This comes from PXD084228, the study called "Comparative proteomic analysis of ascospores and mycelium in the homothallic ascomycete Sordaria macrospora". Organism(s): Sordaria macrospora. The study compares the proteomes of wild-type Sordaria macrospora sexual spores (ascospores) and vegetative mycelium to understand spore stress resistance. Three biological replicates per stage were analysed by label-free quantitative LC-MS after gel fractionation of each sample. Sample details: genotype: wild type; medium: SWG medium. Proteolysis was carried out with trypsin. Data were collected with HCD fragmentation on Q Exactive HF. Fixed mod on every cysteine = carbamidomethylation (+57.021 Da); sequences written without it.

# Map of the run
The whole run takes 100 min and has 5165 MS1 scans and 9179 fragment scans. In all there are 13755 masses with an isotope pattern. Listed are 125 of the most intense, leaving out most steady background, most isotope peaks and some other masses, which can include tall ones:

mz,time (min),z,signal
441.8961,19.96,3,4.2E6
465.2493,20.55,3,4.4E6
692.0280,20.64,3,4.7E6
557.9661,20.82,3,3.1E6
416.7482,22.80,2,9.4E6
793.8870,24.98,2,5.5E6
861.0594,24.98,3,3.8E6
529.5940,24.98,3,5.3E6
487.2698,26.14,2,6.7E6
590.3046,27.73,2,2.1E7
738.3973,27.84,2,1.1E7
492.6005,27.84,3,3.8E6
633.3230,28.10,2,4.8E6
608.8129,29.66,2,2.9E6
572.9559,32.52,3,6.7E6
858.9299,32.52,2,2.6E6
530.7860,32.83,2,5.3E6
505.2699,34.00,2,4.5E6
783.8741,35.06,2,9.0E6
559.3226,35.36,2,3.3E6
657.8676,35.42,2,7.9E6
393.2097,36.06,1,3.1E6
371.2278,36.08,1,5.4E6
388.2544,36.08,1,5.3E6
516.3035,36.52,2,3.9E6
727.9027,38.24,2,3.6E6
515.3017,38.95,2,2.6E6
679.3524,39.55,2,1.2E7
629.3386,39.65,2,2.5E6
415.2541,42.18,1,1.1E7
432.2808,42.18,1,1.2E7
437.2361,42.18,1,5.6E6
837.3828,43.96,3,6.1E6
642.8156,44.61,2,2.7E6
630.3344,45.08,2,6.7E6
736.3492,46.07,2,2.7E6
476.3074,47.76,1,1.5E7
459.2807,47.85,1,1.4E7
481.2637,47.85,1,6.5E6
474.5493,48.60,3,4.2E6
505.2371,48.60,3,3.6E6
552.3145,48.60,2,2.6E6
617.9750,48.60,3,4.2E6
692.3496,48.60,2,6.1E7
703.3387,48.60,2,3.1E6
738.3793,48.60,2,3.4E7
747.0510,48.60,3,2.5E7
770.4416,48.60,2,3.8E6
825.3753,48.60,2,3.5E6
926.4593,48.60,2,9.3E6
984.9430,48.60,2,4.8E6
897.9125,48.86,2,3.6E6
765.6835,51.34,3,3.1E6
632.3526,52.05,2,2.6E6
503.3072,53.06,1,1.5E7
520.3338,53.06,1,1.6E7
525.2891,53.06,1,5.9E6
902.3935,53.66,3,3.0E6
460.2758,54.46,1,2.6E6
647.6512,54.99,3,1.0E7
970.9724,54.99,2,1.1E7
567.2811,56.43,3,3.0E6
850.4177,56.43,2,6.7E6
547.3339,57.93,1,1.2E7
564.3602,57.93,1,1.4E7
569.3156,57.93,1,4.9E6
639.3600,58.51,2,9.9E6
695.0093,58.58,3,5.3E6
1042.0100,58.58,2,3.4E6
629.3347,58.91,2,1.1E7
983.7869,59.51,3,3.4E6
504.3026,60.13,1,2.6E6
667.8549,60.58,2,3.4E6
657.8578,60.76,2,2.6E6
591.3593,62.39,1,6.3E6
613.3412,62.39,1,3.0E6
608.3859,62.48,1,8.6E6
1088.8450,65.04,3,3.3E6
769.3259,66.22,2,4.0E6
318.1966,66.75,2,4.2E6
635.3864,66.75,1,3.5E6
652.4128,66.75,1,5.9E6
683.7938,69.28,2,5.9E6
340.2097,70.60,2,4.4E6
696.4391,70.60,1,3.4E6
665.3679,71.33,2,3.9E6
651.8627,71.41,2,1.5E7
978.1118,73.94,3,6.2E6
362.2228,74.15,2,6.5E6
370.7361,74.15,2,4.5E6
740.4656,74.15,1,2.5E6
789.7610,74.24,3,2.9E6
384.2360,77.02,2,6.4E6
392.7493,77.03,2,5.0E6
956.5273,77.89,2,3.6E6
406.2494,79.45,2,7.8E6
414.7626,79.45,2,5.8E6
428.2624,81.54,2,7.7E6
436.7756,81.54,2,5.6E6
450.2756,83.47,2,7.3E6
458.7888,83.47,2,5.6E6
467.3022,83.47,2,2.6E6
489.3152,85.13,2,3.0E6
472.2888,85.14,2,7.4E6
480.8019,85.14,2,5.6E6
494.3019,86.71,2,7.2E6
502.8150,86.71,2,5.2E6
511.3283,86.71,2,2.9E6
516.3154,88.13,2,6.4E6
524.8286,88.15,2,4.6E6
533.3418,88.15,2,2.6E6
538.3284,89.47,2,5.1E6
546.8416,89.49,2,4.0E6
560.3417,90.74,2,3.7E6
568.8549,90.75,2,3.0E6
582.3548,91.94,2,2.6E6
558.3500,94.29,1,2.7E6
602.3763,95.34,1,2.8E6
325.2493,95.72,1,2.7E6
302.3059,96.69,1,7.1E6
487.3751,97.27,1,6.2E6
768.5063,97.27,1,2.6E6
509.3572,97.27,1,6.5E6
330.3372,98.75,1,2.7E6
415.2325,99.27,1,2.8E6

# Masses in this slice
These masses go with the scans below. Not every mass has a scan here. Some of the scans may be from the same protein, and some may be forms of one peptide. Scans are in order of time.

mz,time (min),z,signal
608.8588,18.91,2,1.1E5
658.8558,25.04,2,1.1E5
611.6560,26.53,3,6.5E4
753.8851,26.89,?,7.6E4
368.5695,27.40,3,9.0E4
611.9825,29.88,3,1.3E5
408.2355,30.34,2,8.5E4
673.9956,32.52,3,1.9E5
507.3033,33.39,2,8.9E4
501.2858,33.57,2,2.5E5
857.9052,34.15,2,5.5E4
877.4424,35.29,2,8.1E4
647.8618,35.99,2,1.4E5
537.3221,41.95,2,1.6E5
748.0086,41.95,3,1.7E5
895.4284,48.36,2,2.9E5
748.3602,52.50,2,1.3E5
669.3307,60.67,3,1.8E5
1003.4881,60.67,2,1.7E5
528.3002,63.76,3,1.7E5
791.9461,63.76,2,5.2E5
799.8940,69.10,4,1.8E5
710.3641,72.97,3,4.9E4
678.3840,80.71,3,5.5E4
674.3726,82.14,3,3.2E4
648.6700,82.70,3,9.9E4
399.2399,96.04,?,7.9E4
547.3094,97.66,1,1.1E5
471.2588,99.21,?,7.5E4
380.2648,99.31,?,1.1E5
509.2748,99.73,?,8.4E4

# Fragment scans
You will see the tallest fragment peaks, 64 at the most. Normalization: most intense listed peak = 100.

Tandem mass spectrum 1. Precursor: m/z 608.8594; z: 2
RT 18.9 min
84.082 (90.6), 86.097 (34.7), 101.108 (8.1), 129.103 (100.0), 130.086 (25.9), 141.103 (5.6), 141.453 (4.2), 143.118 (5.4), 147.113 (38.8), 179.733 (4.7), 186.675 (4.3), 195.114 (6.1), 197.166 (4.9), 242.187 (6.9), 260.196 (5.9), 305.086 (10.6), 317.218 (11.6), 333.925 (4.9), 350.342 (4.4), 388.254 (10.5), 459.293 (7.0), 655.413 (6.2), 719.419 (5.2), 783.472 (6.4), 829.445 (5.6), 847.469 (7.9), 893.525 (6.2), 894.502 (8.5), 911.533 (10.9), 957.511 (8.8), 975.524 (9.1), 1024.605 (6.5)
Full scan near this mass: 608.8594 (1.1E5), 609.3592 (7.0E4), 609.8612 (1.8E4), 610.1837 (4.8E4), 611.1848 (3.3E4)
Ion assignments:
m/z 147.113: y1
m/z 260.196: y2
m/z 317.218: y3
m/z 388.254: y4
m/z 459.293: y5
m/z 719.419: y7
m/z 847.469: y8
m/z 975.524: y9
m/z 242.187: b2
m/z 829.445: b7
m/z 957.511: b9
m/z 129.103: y1-H2O
m/z 130.086: y1-NH3
m/z 655.413: y7-CH4SO
m/z 783.472: y8-CH4SO
m/z 911.533: y9-CH4SO
m/z 893.525: b9-CH4SO
m/z 101.108: a1
m/z 84.082: imm. K-NH3
m/z 86.097: imm. L/I
First choice: KLQQM[Oxidation]LAAGIK
Match probability: 99%
From: Eukaryotic translation initiation factor 5B (SMACR_01718, A0A8S9A5E6)

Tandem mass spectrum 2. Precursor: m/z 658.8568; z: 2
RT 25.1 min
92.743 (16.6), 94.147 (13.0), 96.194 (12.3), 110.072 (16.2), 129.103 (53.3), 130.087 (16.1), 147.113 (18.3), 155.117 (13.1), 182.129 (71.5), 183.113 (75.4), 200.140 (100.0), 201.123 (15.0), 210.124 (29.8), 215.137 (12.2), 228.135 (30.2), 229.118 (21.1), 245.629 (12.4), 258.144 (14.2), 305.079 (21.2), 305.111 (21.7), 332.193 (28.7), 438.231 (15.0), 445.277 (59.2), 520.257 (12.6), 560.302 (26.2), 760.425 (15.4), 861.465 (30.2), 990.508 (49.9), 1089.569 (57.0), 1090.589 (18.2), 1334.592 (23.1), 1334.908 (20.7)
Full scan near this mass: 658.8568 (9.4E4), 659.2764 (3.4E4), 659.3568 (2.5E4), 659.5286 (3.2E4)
Ion assignments:
m/z 147.113: y1
m/z 332.193: y3
m/z 445.277: y4
m/z 560.302: y5
m/z 760.425: y7
m/z 861.465: y8
m/z 990.508: y9
m/z 1089.569: y10
m/z 228.135: b2
m/z 129.103: y1-H2O
m/z 130.087: y1-NH3
m/z 258.144: y2-NH3
m/z 210.124: b2-H2O
m/z 438.231: b4-H2O
m/z 200.140: a2
m/z 183.113: int(TV-H2O)
m/z 201.123: int(TV)
m/z 229.118: int(VE)
First choice: QVVETTVDIGQK
Match probability: 99%
From: TOG domain-containing protein (SMACR_00424, A0A8S8ZUL2)

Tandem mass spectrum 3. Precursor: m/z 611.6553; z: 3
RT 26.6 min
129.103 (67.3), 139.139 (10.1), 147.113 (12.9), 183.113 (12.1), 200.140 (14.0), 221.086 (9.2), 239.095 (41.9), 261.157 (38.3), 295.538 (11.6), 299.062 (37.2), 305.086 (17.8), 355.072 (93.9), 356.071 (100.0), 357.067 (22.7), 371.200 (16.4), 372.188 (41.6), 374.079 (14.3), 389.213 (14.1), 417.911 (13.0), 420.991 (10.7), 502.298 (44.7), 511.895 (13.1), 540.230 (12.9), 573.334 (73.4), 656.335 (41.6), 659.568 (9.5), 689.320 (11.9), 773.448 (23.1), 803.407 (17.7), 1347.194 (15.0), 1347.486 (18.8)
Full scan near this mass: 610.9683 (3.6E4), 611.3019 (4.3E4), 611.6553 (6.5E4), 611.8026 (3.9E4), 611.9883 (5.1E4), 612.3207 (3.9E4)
Ion assignments:
m/z 147.113: y1
m/z 261.157: y2
m/z 389.213: y3
m/z 502.298: y4
m/z 573.334: y5
m/z 773.448: y7
m/z 656.335: b6
m/z 803.407: b7
m/z 129.103: y1-H2O
m/z 372.188: y3-NH3
First choice: KIENNGFQESLALQNK
Match probability: 99%
From: Eukaryotic translation initiation factor 5B (SMACR_01718, A0A8S9A5E6)

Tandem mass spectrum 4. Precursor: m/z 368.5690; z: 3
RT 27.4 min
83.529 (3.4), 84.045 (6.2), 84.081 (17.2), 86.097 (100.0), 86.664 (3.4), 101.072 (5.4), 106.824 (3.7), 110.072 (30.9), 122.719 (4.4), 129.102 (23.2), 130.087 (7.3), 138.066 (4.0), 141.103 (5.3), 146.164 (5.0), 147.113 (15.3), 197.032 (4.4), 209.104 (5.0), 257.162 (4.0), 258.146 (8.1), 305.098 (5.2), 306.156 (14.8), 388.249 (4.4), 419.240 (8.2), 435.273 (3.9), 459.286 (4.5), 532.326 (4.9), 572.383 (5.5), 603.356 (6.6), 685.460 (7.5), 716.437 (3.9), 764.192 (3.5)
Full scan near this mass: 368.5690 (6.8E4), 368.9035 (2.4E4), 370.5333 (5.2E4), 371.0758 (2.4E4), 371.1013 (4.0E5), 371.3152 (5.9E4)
Ion assignments:
m/z 147.113: y1
m/z 388.249: y3
m/z 459.286: y4
m/z 572.383: y5
m/z 685.460: y6
m/z 419.240: b4
m/z 532.326: b5
m/z 716.437: b7
m/z 129.102: y1-H2O
m/z 130.087: y1-NH3
m/z 257.162: y2-H2O
m/z 258.146: y2-NH3
m/z 209.104: int(AH)
m/z 306.156: int(PAH)
m/z 435.273: int(AHLL)
m/z 84.045: imm. Q-NH3
m/z 84.081: imm. K-NH3
m/z 86.097: imm. L/I
m/z 101.072: imm. Q
m/z 110.072: imm. H
First choice: LPAHLLALQK
Match probability: 99%
From: Eukaryotic translation initiation factor 5B (SMACR_01718, A0A8S9A5E6)

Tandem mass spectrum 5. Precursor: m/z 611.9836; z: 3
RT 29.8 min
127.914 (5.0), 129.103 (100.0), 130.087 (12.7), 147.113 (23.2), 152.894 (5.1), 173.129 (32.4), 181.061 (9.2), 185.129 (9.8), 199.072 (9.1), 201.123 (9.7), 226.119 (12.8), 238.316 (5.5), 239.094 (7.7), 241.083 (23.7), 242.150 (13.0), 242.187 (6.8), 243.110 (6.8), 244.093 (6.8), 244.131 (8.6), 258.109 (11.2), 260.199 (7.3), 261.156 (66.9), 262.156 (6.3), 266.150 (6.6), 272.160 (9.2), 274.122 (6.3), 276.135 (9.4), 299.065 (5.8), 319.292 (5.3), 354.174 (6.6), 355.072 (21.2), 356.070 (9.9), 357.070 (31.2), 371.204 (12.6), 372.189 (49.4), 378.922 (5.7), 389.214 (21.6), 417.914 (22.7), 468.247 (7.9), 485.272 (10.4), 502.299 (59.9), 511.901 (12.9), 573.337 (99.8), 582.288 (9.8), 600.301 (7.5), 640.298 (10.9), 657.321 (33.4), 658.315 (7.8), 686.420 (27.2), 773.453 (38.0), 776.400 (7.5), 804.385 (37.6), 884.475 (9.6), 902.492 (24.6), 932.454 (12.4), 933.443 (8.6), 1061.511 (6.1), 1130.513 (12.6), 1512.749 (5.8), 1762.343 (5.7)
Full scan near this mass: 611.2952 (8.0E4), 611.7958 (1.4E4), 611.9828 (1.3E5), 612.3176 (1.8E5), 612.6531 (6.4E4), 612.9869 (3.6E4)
Compared with scan 3, the neutral mass is about 0.98 Da heavier. Recurring here: scan 3's y1, y2, y3, y4, y5 and y7. Shifted by that mass: scan 3's b6 to 657.321, b7 to 804.385.
Ion assignments:
m/z 147.113: y1
m/z 261.156: y2
m/z 389.214: y3
m/z 502.299: y4
m/z 573.337: y5
m/z 686.420: y6
m/z 773.453: y7
m/z 902.492: y8
m/z 242.187: b2
m/z 485.272: b4
m/z 600.301: b5
m/z 657.321: b6
m/z 804.385: b7
m/z 932.454: b8
m/z 129.103: y1-H2O
m/z 130.087: y1-NH3
m/z 244.131: y2-NH3
m/z 371.204: y3-H2O
m/z 372.189: y3-NH3
m/z 884.475: y8-H2O
m/z 468.247: b4-NH3
m/z 582.288: b5-H2O
m/z 640.298: b6-NH3
m/z 1130.513: b10-H2O
m/z 658.315: b12-NH3²⁺
m/z 776.400: a7
m/z 173.129: int(SL-CO)
m/z 185.129: int(LA)
m/z 201.123: int(SL)
m/z 242.150: int(LQ)
m/z 243.110: int(QN)
m/z 244.093: int(EN)
m/z 258.109: int(QE)
m/z 272.160: int(SLA)
m/z 276.135: int(FQ)
First choice: KIENN[Deamidated]GFQESLALQNK
Match probability: 90%
Also possible: KIEN[Deamidated]NGFQESLALQNK, 5%
Too few site-determining ions to place the modification firmly.
From: Eukaryotic translation initiation factor 5B (SMACR_01718, A0A8S9A5E6)

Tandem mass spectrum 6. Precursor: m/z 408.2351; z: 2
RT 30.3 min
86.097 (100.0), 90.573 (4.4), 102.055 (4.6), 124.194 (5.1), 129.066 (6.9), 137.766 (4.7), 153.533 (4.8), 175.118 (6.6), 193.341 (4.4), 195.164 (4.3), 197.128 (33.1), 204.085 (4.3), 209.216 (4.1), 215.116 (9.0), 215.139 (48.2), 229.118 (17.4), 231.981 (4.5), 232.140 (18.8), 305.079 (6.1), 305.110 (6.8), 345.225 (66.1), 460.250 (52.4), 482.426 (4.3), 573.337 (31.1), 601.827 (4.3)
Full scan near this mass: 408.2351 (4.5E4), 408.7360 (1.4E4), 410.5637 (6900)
Ion assignments:
m/z 175.118: y1
m/z 232.140: y2
m/z 345.225: y3
m/z 460.250: y4
m/z 573.337: y5
m/z 215.116: y2-NH3
m/z 102.055: a1
m/z 215.139: a2
m/z 229.118: int(ID)
m/z 86.097: imm. L/I
First choice: EIIDLGR
Match probability: 99%
From: Eukaryotic translation initiation factor 5B (SMACR_01718, A0A8S9A5E6)

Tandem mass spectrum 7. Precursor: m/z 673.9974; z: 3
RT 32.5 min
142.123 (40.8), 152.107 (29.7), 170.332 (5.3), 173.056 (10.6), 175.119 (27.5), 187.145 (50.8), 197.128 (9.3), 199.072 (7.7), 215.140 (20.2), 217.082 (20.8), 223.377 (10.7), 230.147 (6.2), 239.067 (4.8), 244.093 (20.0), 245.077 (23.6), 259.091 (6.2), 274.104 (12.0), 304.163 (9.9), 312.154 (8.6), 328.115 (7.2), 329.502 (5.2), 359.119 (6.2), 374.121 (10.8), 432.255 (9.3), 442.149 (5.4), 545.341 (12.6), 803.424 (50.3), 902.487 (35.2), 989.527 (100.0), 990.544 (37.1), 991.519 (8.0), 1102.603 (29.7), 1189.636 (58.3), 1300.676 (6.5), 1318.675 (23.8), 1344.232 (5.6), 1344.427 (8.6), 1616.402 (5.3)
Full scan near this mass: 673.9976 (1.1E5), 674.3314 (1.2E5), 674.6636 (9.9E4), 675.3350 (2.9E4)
Ion assignments:
m/z 175.119: y1
m/z 304.163: y2
m/z 432.255: y3
m/z 545.341: y4
m/z 803.424: y6
m/z 902.487: y7
m/z 989.527: y8
m/z 1102.603: y9
m/z 1189.636: y10
m/z 1318.675: y11
m/z 215.140: b2
m/z 1300.676: y11-H2O
m/z 197.128: b2-H2O
m/z 312.154: b3-H2O
m/z 187.145: a2
m/z 173.056: int(DG)
m/z 199.072: int(TD-H2O)
m/z 217.082: int(TD)
m/z 244.093: int(DGA)
m/z 245.077: int(DE)
m/z 259.091: int(EE)
m/z 274.104: int(TDG)
m/z 359.119: int(DGAD)
m/z 374.121: int(DEE)
First choice: LTDGADEESLSVEELKER
Match probability: 99%
From: TOG domain-containing protein (SMACR_00424, A0A8S8ZUL2)

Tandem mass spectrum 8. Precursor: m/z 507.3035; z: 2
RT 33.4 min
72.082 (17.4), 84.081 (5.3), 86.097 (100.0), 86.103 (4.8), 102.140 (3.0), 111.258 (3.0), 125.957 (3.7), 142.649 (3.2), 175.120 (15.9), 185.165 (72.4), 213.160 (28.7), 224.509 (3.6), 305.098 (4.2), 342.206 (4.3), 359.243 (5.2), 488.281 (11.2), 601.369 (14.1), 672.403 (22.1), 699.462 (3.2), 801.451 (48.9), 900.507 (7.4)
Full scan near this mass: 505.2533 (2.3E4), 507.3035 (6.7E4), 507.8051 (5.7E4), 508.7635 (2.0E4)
Ion assignments:
m/z 175.120: y1
m/z 359.243: y3
m/z 488.281: y4
m/z 601.369: y5
m/z 672.403: y6
m/z 801.451: y7
m/z 900.507: y8
m/z 213.160: b2
m/z 342.206: b3
m/z 185.165: a2
m/z 72.082: imm. V
m/z 86.097: imm. L/I
First choice: IVEAIEAIR
Match probability: 99%
From: TOG domain-containing protein (SMACR_00424, A0A8S8ZUL2)

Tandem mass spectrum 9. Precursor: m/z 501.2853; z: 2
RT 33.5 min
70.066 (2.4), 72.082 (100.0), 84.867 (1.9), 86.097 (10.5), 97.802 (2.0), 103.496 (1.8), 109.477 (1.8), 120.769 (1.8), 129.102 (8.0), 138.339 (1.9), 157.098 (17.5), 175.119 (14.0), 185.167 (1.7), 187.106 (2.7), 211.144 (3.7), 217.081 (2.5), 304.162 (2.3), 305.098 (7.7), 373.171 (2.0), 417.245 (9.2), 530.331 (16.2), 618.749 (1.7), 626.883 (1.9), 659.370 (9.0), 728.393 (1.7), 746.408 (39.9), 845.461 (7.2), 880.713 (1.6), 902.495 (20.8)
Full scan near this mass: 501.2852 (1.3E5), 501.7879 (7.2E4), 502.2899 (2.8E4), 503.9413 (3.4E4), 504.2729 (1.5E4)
Ion assignments:
m/z 175.119: y1
m/z 304.162: y2
m/z 417.245: y3
m/z 530.331: y4
m/z 659.370: y5
m/z 746.408: y6
m/z 902.495: y8
m/z 157.098: b2
m/z 728.393: y6-H2O
m/z 129.102: a2
m/z 187.106: int(VS)
m/z 217.081: int(SE)
m/z 373.171: int(GVSE)
m/z 72.082: imm. V
m/z 86.097: imm. L/I
First choice: VGVSEILER
Match probability: 99%
From: TOG domain-containing protein (SMACR_00424, A0A8S8ZUL2)

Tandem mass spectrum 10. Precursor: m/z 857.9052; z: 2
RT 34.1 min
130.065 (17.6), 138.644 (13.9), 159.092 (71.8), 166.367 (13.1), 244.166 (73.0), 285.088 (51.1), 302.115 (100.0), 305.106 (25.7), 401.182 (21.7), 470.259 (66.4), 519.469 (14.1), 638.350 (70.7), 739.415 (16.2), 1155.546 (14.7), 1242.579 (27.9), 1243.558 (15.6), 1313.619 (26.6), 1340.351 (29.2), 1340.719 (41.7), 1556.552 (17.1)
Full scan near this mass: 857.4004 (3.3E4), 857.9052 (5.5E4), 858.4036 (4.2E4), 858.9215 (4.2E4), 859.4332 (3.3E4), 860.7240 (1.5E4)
Ion assignments:
m/z 244.166: y2
m/z 470.259: y4
m/z 638.350: y6
m/z 1155.546: y11
m/z 1242.579: y12
m/z 1313.619: y13
m/z 302.115: b2
m/z 401.182: b3
m/z 159.092: imm. W
First choice: WDVASTEDATPAPEPK with an M+1 precursor
Match probability: 90%
From: TOG domain-containing protein (SMACR_00424, A0A8S8ZUL2)

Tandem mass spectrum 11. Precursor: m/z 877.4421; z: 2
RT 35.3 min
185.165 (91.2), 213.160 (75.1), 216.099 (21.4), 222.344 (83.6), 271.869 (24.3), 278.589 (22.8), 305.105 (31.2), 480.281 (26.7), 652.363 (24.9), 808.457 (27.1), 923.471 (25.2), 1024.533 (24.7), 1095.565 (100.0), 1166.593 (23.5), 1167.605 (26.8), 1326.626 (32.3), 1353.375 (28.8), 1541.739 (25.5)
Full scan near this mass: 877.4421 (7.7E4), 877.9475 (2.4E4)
Ion assignments:
m/z 480.281: y4
m/z 652.363: y6
m/z 808.457: y8
m/z 923.471: y9
m/z 1024.533: y10
m/z 1095.565: y11
m/z 1166.593: y12
m/z 1326.626: y13
m/z 1541.739: y15
m/z 213.160: b2
m/z 185.165: a2
m/z 216.099: int(SQ)
m/z 1167.605: y12 iso1
First choice: VISQCAATDGVTAGYLK
Match probability: 99%
From: TOG domain-containing protein (SMACR_00424, A0A8S8ZUL2)

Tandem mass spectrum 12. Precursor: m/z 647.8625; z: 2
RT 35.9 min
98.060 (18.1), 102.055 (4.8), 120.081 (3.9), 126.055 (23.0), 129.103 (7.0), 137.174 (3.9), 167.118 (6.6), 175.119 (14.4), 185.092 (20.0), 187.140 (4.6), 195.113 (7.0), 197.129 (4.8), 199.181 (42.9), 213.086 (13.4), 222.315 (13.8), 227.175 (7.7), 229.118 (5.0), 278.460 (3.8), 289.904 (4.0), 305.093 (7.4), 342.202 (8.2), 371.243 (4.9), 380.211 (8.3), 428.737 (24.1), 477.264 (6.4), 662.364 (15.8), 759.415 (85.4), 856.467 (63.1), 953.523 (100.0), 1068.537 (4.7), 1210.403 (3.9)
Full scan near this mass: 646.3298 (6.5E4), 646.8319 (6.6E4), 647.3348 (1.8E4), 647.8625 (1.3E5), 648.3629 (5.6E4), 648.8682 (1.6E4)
Ion assignments:
m/z 175.119: y1
m/z 371.243: y3
m/z 662.364: y6
m/z 759.415: y7
m/z 380.211: y7²⁺
m/z 856.467: y8
m/z 428.737: y8²⁺
m/z 953.523: y9
m/z 477.264: y9²⁺
m/z 1068.537: y10
m/z 227.175: b2
m/z 342.202: b3
m/z 199.181: a2
m/z 167.118: int(PP-CO)
m/z 185.092: int(DP-CO)
m/z 195.113: int(PP)
m/z 197.129: int(PV)
m/z 213.086: int(DP)
m/z 229.118: int(LD)
First choice: ILDPPPGYAPVR
Match probability: 99%
From: TOG domain-containing protein (SMACR_00424, A0A8S8ZUL2)

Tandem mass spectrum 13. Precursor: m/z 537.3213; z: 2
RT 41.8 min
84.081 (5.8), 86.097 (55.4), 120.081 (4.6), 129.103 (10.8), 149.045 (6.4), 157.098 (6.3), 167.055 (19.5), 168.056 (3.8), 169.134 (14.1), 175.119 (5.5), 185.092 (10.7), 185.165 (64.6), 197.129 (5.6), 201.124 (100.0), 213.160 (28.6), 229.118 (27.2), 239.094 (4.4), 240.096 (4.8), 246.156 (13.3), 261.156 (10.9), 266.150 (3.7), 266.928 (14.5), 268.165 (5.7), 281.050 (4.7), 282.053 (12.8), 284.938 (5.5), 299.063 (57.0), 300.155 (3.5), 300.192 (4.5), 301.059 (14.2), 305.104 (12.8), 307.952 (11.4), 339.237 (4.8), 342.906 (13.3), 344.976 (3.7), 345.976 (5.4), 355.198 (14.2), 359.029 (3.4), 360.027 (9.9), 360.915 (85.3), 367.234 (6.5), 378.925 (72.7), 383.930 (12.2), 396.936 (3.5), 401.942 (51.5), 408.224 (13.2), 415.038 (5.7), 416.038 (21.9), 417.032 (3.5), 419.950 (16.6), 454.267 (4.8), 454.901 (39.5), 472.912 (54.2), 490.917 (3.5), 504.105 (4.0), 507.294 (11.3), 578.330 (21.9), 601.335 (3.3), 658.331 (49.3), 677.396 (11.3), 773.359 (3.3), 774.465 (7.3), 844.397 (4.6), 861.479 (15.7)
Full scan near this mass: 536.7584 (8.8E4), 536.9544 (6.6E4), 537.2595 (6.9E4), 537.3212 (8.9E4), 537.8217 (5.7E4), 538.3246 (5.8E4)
Ion assignments:
m/z 261.156: y2
m/z 408.224: y3
m/z 507.294: y4
m/z 578.330: y5
m/z 677.396: y6
m/z 861.479: y8
m/z 213.160: b2
m/z 300.192: b3
m/z 129.103: y1-H2O
m/z 185.165: a2
m/z 268.165: int(PVA)
m/z 355.198: int(SPVA)
m/z 367.234: int(PVAV)
m/z 84.081: imm. K-NH3
m/z 86.097: imm. L/I
m/z 120.081: imm. F
First choice: VLSPVAVFNK
Match probability: 95%
From: Eukaryotic translation initiation factor 5B (SMACR_01718, A0A8S9A5E6)

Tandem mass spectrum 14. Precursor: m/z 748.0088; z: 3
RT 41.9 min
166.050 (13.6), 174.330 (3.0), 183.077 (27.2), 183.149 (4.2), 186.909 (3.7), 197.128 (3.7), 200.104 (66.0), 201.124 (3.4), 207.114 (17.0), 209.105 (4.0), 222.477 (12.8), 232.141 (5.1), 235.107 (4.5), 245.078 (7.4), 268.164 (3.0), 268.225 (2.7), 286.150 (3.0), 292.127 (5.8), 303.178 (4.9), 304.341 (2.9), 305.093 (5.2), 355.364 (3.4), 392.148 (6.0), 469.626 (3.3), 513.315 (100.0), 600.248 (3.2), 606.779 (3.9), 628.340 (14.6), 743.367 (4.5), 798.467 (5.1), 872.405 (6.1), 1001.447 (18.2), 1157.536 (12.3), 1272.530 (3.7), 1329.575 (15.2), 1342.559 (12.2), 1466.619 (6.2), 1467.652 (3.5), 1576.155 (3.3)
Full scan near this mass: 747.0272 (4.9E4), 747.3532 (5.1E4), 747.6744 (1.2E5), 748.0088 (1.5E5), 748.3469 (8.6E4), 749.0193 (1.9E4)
Ion assignments:
m/z 232.141: y2
m/z 303.178: y3
m/z 513.315: y5
m/z 628.340: y6
m/z 743.367: y7
m/z 872.405: y8
m/z 1001.447: y9
m/z 1157.536: y11
m/z 1329.575: y13
m/z 200.104: b2
m/z 286.150: y3-NH3
m/z 183.077: b2-NH3
m/z 209.105: int(AH)
m/z 245.078: int(DE)
First choice: AQIDEFAHGDGVEEDDPLAGR with an M+1 precursor
Match probability: 99%
From: TOG domain-containing protein (SMACR_00424, A0A8S8ZUL2)

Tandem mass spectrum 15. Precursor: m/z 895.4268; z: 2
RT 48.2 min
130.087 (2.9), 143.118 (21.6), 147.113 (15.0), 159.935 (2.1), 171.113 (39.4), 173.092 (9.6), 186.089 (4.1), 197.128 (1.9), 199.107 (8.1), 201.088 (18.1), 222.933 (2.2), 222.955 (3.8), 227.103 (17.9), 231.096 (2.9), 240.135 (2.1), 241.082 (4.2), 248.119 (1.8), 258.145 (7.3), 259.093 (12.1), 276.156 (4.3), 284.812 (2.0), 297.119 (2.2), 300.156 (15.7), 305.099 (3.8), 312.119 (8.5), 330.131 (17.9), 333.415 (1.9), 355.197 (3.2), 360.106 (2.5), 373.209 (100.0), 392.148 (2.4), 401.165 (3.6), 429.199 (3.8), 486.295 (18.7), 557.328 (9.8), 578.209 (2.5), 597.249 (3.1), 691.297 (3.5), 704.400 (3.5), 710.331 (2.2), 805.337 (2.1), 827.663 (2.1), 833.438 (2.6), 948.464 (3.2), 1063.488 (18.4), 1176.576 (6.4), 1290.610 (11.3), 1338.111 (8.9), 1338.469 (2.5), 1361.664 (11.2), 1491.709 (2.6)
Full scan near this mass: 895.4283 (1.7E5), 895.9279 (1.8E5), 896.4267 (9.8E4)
Ion assignments:
m/z 147.113: y1
m/z 276.156: y2
m/z 373.209: y3
m/z 486.295: y4
m/z 557.328: y5
m/z 704.400: y6
m/z 833.438: y7
m/z 948.464: y8
m/z 1063.488: y9
m/z 1176.576: y10
m/z 1290.610: y11
m/z 1361.664: y12
m/z 171.113: b2
m/z 300.156: b3
m/z 429.199: b4
m/z 130.087: y1-NH3
m/z 258.145: y2-H2O
m/z 355.197: y3-H2O
m/z 597.249: b6-NH3
m/z 710.331: b7-NH3
m/z 143.118: a2
m/z 173.092: int(AE-CO)
m/z 186.089: int(AN)
m/z 199.107: int(PE-CO)
m/z 201.088: int(AE)
m/z 227.103: int(PE)
m/z 231.096: int(EE-CO)
m/z 241.082: int(EE-H2O)
m/z 259.093: int(EE)
m/z 312.119: int(AEE-H2O)
m/z 330.131: int(AEE)
m/z 360.106: int(DDE)
m/z 392.148: int(DEF)
m/z 401.165: int(AEEA)
First choice: VAEEANLDDEFALPEK
Match probability: 99%
From: Eukaryotic translation initiation factor 5B (SMACR_01718, A0A8S9A5E6)

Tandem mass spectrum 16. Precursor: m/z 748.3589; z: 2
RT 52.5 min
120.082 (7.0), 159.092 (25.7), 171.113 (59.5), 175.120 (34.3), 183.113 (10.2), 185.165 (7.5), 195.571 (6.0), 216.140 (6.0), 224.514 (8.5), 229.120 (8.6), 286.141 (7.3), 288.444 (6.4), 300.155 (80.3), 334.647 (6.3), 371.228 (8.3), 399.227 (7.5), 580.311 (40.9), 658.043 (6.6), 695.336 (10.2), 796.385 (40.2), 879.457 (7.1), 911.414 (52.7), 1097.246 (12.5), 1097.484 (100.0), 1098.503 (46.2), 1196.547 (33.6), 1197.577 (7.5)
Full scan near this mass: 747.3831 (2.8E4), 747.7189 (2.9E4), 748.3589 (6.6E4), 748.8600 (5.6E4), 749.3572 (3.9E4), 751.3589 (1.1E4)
Ion assignments:
m/z 175.120: y1
m/z 580.311: y4
m/z 695.336: y5
m/z 796.385: y6
m/z 911.414: y7
m/z 1097.484: y8
m/z 1196.547: y9
m/z 171.113: b2
m/z 300.155: b3
m/z 399.227: b4
m/z 371.228: a4
m/z 229.120: int(EV)
m/z 286.141: int(GEV)
m/z 159.092: imm. W
First choice: LGEVWDTDLYER
Match probability: 99%
From: TOG domain-containing protein (SMACR_00424, A0A8S8ZUL2)

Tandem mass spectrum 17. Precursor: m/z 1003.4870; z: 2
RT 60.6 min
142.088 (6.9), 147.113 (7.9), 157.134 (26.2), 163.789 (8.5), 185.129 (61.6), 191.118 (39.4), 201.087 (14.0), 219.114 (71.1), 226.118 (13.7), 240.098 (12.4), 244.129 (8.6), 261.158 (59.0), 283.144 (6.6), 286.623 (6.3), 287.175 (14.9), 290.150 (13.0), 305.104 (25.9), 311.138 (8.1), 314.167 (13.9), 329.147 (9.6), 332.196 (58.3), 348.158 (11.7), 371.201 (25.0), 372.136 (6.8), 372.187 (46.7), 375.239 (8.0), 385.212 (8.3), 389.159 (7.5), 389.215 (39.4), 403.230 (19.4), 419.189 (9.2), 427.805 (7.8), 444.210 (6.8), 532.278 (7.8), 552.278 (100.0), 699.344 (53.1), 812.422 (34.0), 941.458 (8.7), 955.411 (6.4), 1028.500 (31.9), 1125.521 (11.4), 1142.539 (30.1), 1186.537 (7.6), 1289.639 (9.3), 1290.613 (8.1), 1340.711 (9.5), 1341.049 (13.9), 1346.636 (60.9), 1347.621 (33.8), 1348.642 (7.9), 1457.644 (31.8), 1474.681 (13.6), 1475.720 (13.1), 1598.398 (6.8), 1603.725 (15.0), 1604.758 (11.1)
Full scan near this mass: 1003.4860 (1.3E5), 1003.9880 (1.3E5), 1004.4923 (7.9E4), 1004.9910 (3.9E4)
Ion assignments:
m/z 147.113: y1
m/z 261.158: y2
m/z 389.215: y3
m/z 552.278: y4
m/z 699.344: y5
m/z 812.422: y6
m/z 941.458: y7
m/z 1028.500: y8
m/z 1142.539: y9
m/z 1289.639: y10
m/z 1346.636: y11
m/z 1474.681: y12
m/z 1603.725: y13
m/z 185.129: b2
m/z 332.196: b3
m/z 403.230: b4
m/z 532.278: b5
m/z 244.129: y2-NH3
m/z 371.201: y3-H2O
m/z 372.187: y3-NH3
m/z 1125.521: y9-NH3
m/z 1457.644: y12-NH3
m/z 1290.613: b12-NH3
m/z 157.134: a2
m/z 375.239: a4
m/z 191.118: int(AF-CO)
m/z 201.087: int(AE)
m/z 219.114: int(AF)
m/z 283.144: int(FY-CO)
m/z 290.150: int(AFA)
m/z 311.138: int(FY)
m/z 329.147: int(AEQ)
m/z 348.158: int(FAE)
m/z 419.189: int(AFAE)
m/z 444.210: int(NSEL)
First choice: LAFAEQGFNSELFYQNK
Match probability: 99%
From: Eukaryotic translation initiation factor 5B (SMACR_01718, A0A8S9A5E6)

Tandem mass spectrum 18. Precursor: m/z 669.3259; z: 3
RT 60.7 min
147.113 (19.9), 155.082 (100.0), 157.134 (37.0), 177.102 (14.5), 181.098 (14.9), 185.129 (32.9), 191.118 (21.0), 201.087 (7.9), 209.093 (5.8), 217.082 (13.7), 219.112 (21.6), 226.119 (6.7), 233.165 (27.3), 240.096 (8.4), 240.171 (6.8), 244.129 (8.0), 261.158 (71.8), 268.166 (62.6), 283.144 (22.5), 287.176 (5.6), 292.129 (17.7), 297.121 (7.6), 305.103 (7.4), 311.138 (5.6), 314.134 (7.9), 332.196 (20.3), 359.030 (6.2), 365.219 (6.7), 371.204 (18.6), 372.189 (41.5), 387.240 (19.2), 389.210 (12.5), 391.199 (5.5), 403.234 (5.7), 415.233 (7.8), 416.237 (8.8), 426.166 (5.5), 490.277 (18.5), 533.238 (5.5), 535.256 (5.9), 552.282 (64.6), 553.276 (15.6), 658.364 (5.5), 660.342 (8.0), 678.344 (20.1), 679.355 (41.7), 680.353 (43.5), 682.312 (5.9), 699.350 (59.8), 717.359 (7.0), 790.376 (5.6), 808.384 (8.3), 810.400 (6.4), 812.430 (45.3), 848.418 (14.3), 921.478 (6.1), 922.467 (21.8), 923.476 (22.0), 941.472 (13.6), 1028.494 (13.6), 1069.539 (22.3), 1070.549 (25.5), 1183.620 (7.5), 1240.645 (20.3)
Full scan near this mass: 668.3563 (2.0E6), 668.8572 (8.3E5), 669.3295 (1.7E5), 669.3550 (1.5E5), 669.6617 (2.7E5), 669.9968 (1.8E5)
The same neutral mass as scan 17, in a different charge state and at about the same time. Shared peaks include scan 17's y1, y2, y3, y4, y5, y6, y7 and y8.
Ion assignments:
m/z 147.113: y1
m/z 261.158: y2
m/z 389.210: y3
m/z 552.282: y4
m/z 699.350: y5
m/z 812.430: y6
m/z 941.472: y7
m/z 1028.494: y8
m/z 185.129: b2
m/z 332.196: b3
m/z 403.234: b4
m/z 660.342: b6
m/z 717.359: b7
m/z 244.129: y2-NH3
m/z 371.204: y3-H2O
m/z 372.189: y3-NH3
m/z 535.256: y4-NH3
m/z 682.312: y5-NH3
m/z 923.476: y7-H2O
m/z 157.134: a2
First choice: LAFAEQGFNSELFYQNK
Match probability: 99%
From: Eukaryotic translation initiation factor 5B (SMACR_01718, A0A8S9A5E6)

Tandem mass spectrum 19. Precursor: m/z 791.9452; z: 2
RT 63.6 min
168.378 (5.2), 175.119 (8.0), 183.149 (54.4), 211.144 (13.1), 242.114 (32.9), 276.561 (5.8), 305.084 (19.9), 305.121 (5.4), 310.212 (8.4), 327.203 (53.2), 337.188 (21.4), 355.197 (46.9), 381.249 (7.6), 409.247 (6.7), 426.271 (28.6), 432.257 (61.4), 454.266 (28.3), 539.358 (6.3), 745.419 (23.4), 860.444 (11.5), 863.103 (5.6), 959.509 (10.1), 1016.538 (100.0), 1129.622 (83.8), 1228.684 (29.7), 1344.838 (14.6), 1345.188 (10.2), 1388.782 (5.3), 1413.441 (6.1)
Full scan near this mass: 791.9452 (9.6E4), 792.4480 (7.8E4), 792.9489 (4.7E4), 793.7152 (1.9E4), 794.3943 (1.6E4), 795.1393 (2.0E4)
Ion assignments:
m/z 175.119: y1
m/z 432.257: y4
m/z 745.419: y7
m/z 860.444: y8
m/z 959.509: y9
m/z 1016.538: y10
m/z 1129.622: y11
m/z 1228.684: y12
m/z 242.114: b3
m/z 355.197: b4
m/z 454.266: b5
m/z 337.188: b4-H2O
m/z 327.203: a4
m/z 426.271: a5
m/z 183.149: int(PI-CO)
m/z 211.144: int(PI)
m/z 310.212: int(PIV)
First choice: SGPIVIGVDVVDGSLR
Match probability: 99%
From: Eukaryotic translation initiation factor 5B (SMACR_01718, A0A8S9A5E6)

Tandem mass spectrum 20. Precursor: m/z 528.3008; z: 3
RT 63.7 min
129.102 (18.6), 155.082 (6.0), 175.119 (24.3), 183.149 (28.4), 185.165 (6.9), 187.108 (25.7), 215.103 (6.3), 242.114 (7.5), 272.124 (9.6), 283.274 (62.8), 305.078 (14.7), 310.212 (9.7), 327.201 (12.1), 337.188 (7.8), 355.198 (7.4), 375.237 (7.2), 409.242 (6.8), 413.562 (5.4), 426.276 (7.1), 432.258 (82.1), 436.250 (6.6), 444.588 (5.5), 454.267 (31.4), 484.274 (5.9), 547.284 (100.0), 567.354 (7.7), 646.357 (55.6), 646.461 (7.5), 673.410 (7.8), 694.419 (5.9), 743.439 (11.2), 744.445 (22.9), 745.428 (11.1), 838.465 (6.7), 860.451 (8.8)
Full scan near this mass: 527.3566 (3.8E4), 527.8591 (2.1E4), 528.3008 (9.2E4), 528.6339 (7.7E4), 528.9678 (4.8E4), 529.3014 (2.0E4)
The same neutral mass as scan 19, in a different charge state and at about the same time. The peaks in common include that scan's b3, b4, b5, y1, y4, y7 and y8.
Ion assignments:
m/z 175.119: y1
m/z 375.237: y3
m/z 432.258: y4
m/z 547.284: y5
m/z 646.357: y6
m/z 745.428: y7
m/z 860.451: y8
m/z 242.114: b3
m/z 355.198: b4
m/z 454.267: b5
m/z 567.354: b6
m/z 838.465: b9
m/z 337.188: b4-H2O
m/z 436.250: b5-H2O
m/z 327.201: a4
m/z 426.276: a5
m/z 155.082: int(GP)
m/z 187.108: int(VD-CO)
m/z 215.103: int(VD)
m/z 272.124: int(GVD)
m/z 310.212: int(PIV)
First choice: SGPIVIGVDVVDGSLR
Match probability: 99%
From: Eukaryotic translation initiation factor 5B (SMACR_01718, A0A8S9A5E6)

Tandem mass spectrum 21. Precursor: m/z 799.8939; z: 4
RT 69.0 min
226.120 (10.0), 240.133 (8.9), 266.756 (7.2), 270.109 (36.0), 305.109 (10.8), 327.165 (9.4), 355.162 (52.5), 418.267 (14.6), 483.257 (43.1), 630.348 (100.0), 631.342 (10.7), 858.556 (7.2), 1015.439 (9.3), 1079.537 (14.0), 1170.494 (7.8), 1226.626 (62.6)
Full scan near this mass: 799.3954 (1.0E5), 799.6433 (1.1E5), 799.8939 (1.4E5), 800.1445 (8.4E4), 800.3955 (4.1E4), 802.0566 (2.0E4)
Ion assignments:
m/z 418.267: y4
m/z 630.348: y6
m/z 1226.626: y12
m/z 1015.439: b9
m/z 226.120: int(APG)
m/z 327.165: int(TAPG)
m/z 355.162: int(PGAE)
m/z 483.257: int(PGAEK)
First choice: GIVDDWEAELGETAPGAEKPAEEAVPDLSAK with an M+2 precursor
Match probability: 60%
Also possible: none of these, 40%
From: Eukaryotic translation initiation factor 5B (SMACR_01718, A0A8S9A5E6), if the peptide is right

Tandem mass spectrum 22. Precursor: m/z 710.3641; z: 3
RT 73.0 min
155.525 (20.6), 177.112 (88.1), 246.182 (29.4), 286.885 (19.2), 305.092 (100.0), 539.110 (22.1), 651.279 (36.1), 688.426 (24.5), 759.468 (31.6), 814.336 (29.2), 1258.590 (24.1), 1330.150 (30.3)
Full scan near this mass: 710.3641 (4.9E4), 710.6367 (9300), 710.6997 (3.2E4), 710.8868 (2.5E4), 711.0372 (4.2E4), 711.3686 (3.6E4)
Ion assignments:
m/z 246.182: y2
m/z 688.426: y6
m/z 759.468: y7
m/z 651.279: b6
m/z 814.336: b7
First choice: M[Oxidation]VGSLM[Oxidation]YLSEVQATVLEVK
Match probability: 90%
From: Eukaryotic translation initiation factor 5B (SMACR_01718, A0A8S9A5E6)

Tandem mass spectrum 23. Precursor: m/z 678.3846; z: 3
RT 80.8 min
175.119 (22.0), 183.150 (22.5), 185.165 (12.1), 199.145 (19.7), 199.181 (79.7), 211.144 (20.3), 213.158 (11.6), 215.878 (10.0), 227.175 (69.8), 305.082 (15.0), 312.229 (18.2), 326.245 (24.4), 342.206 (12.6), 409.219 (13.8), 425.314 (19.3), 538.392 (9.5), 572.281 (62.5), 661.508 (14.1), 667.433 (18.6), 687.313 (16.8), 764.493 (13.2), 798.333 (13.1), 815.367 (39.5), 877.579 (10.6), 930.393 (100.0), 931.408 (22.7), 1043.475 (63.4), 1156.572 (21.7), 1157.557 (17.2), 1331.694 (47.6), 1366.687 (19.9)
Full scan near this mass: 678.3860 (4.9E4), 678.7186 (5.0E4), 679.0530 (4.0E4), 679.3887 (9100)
Ion assignments:
m/z 175.119: y1
m/z 409.219: y3
m/z 572.281: y4
m/z 687.313: y5
m/z 815.367: y6
m/z 930.393: y7
m/z 1043.475: y8
m/z 1156.572: y9
m/z 1366.687: y11
m/z 227.175: b2
m/z 326.245: b3
m/z 425.314: b4
m/z 538.392: b5
m/z 667.433: b6
m/z 764.493: b7
m/z 877.579: b8
m/z 798.333: y6-NH3
m/z 199.181: a2
m/z 183.150: int(PL-CO)
m/z 185.165: int(LV-CO)
m/z 199.145: int(VV)
m/z 211.144: int(PL)
m/z 213.158: int(LV)
m/z 312.229: int(LVV)
First choice: ILVVIEPLLIDQDYYAR
Match probability: 99%
From: TOG domain-containing protein (SMACR_00424, A0A8S8ZUL2)

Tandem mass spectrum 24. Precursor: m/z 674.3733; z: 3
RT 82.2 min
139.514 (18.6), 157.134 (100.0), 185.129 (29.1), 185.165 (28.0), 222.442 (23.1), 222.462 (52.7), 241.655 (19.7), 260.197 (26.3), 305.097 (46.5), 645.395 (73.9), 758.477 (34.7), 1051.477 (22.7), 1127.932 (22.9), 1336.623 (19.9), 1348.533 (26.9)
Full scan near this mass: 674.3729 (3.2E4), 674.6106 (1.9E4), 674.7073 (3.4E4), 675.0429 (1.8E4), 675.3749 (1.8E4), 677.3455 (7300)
Ion assignments:
m/z 260.197: y2
m/z 645.395: y6
m/z 758.477: y7
m/z 185.129: b2
m/z 1051.477: b10
m/z 157.134: a2
First choice: AIEGFGM[Oxidation]TIDVILTNGILK
Match probability: 90%
From: Eukaryotic translation initiation factor 5B (SMACR_01718, A0A8S9A5E6)

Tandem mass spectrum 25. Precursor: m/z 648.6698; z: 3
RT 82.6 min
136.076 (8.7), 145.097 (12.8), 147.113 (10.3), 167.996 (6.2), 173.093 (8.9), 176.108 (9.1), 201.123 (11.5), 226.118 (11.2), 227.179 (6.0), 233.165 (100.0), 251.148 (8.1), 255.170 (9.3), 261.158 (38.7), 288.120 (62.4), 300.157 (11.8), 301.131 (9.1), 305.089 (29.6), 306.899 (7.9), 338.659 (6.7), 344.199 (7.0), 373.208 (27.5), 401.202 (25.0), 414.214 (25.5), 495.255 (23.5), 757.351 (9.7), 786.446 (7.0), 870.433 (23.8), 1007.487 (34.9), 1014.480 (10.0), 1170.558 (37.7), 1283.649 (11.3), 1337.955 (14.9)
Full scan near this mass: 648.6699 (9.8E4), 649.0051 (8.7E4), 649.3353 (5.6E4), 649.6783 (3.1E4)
Ion assignments:
m/z 147.113: y1
m/z 495.255: y4
m/z 757.351: y6
m/z 870.433: y7
m/z 1007.487: y8
m/z 1170.558: y9
m/z 1283.649: y10
m/z 261.158: b2
m/z 344.199: b3-H2O
m/z 233.165: a2
m/z 145.097: int(TA-CO)
m/z 173.093: int(TA)
m/z 251.148: int(HL)
m/z 288.120: int(TAD)
m/z 300.157: int(ADI)
m/z 301.131: int(YH)
m/z 401.202: int(TADI)
m/z 414.214: int(IYH)
m/z 136.076: imm. Y
First choice: IFTADIIYHLFDSFNK
Match probability: 99%
From: Eukaryotic translation initiation factor 5B (SMACR_01718, A0A8S9A5E6)

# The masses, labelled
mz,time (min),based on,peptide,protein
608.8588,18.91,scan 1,KLQQM[Oxidation]LAAGIK,Eukaryotic translation initiation factor 5B (A0A8S9A5E6)
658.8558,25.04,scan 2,QVVETTVDIGQK,TOG domain-containing protein (A0A8S8ZUL2)
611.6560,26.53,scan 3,KIENNGFQESLALQNK,Eukaryotic translation initiation factor 5B (A0A8S9A5E6)
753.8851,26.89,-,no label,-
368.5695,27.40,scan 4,LPAHLLALQK,Eukaryotic translation initiation factor 5B (A0A8S9A5E6)
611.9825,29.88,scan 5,KIENN[Deamidated]GFQESLALQNK (site uncertain),Eukaryotic translation initiation factor 5B (A0A8S9A5E6)
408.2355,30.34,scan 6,EIIDLGR,Eukaryotic translation initiation factor 5B (A0A8S9A5E6)
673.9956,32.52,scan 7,LTDGADEESLSVEELKER,TOG domain-containing protein (A0A8S8ZUL2)
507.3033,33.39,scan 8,IVEAIEAIR,TOG domain-containing protein (A0A8S8ZUL2)
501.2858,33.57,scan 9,VGVSEILER,TOG domain-containing protein (A0A8S8ZUL2)
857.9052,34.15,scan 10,WDVASTEDATPAPEPK with an M+1 precursor,TOG domain-containing protein (A0A8S8ZUL2)
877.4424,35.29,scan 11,VISQCAATDGVTAGYLK,TOG domain-containing protein (A0A8S8ZUL2)
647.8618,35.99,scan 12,ILDPPPGYAPVR,TOG domain-containing protein (A0A8S8ZUL2)
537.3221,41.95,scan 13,VLSPVAVFNK,Eukaryotic translation initiation factor 5B (A0A8S9A5E6)
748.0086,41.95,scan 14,AQIDEFAHGDGVEEDDPLAGR with an M+1 precursor,TOG domain-containing protein (A0A8S8ZUL2)
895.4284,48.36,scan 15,VAEEANLDDEFALPEK,Eukaryotic translation initiation factor 5B (A0A8S9A5E6)
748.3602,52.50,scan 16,LGEVWDTDLYER,TOG domain-containing protein (A0A8S8ZUL2)
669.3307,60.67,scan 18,LAFAEQGFNSELFYQNK,Eukaryotic translation initiation factor 5B (A0A8S9A5E6)
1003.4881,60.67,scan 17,LAFAEQGFNSELFYQNK,Eukaryotic translation initiation factor 5B (A0A8S9A5E6)
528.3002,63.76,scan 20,SGPIVIGVDVVDGSLR,Eukaryotic translation initiation factor 5B (A0A8S9A5E6)
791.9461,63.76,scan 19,SGPIVIGVDVVDGSLR,Eukaryotic translation initiation factor 5B (A0A8S9A5E6)
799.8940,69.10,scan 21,GIVDDWEAELGETAPGAEKPAEEAVPDLSAK with an M+2 precursor (uncertain),"Eukaryotic translation initiation factor 5B (A0A8S9A5E6), if the peptide is right"
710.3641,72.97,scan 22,M[Oxidation]VGSLM[Oxidation]YLSEVQATVLEVK,Eukaryotic translation initiation factor 5B (A0A8S9A5E6)
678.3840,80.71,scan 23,ILVVIEPLLIDQDYYAR,TOG domain-containing protein (A0A8S8ZUL2)
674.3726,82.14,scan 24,AIEGFGM[Oxidation]TIDVILTNGILK,Eukaryotic translation initiation factor 5B (A0A8S9A5E6)
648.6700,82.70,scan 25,IFTADIIYHLFDSFNK,Eukaryotic translation initiation factor 5B (A0A8S9A5E6)
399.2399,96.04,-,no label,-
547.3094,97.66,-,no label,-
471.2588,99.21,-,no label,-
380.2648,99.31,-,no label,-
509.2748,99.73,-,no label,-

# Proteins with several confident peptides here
- Scans 1, 3, 4, 5, 6, 13, 15, 17, 18, 19, 20, 22, 24 and 25: 11 peptides of Eukaryotic translation initiation factor 5B (SMACR_01718, A0A8S9A5E6). These scans cover residues 96-111, 221-230, 306-316, 641-656, 671-687, 721-758, 931-946, 968-993 and 1011-1017 of its 1099 residues. Scan 21 may belong here too.
- Scans 2, 7, 8, 9, 10, 11, 12, 14, 16 and 23: 10 peptides of TOG domain-containing protein (SMACR_00424, A0A8S8ZUL2). These scans cover residues 44-55, 96-116, 225-240, 326-337, 392-409, 488-504, 705-721, 746-766 and 1144-1152 of its 1215 residues.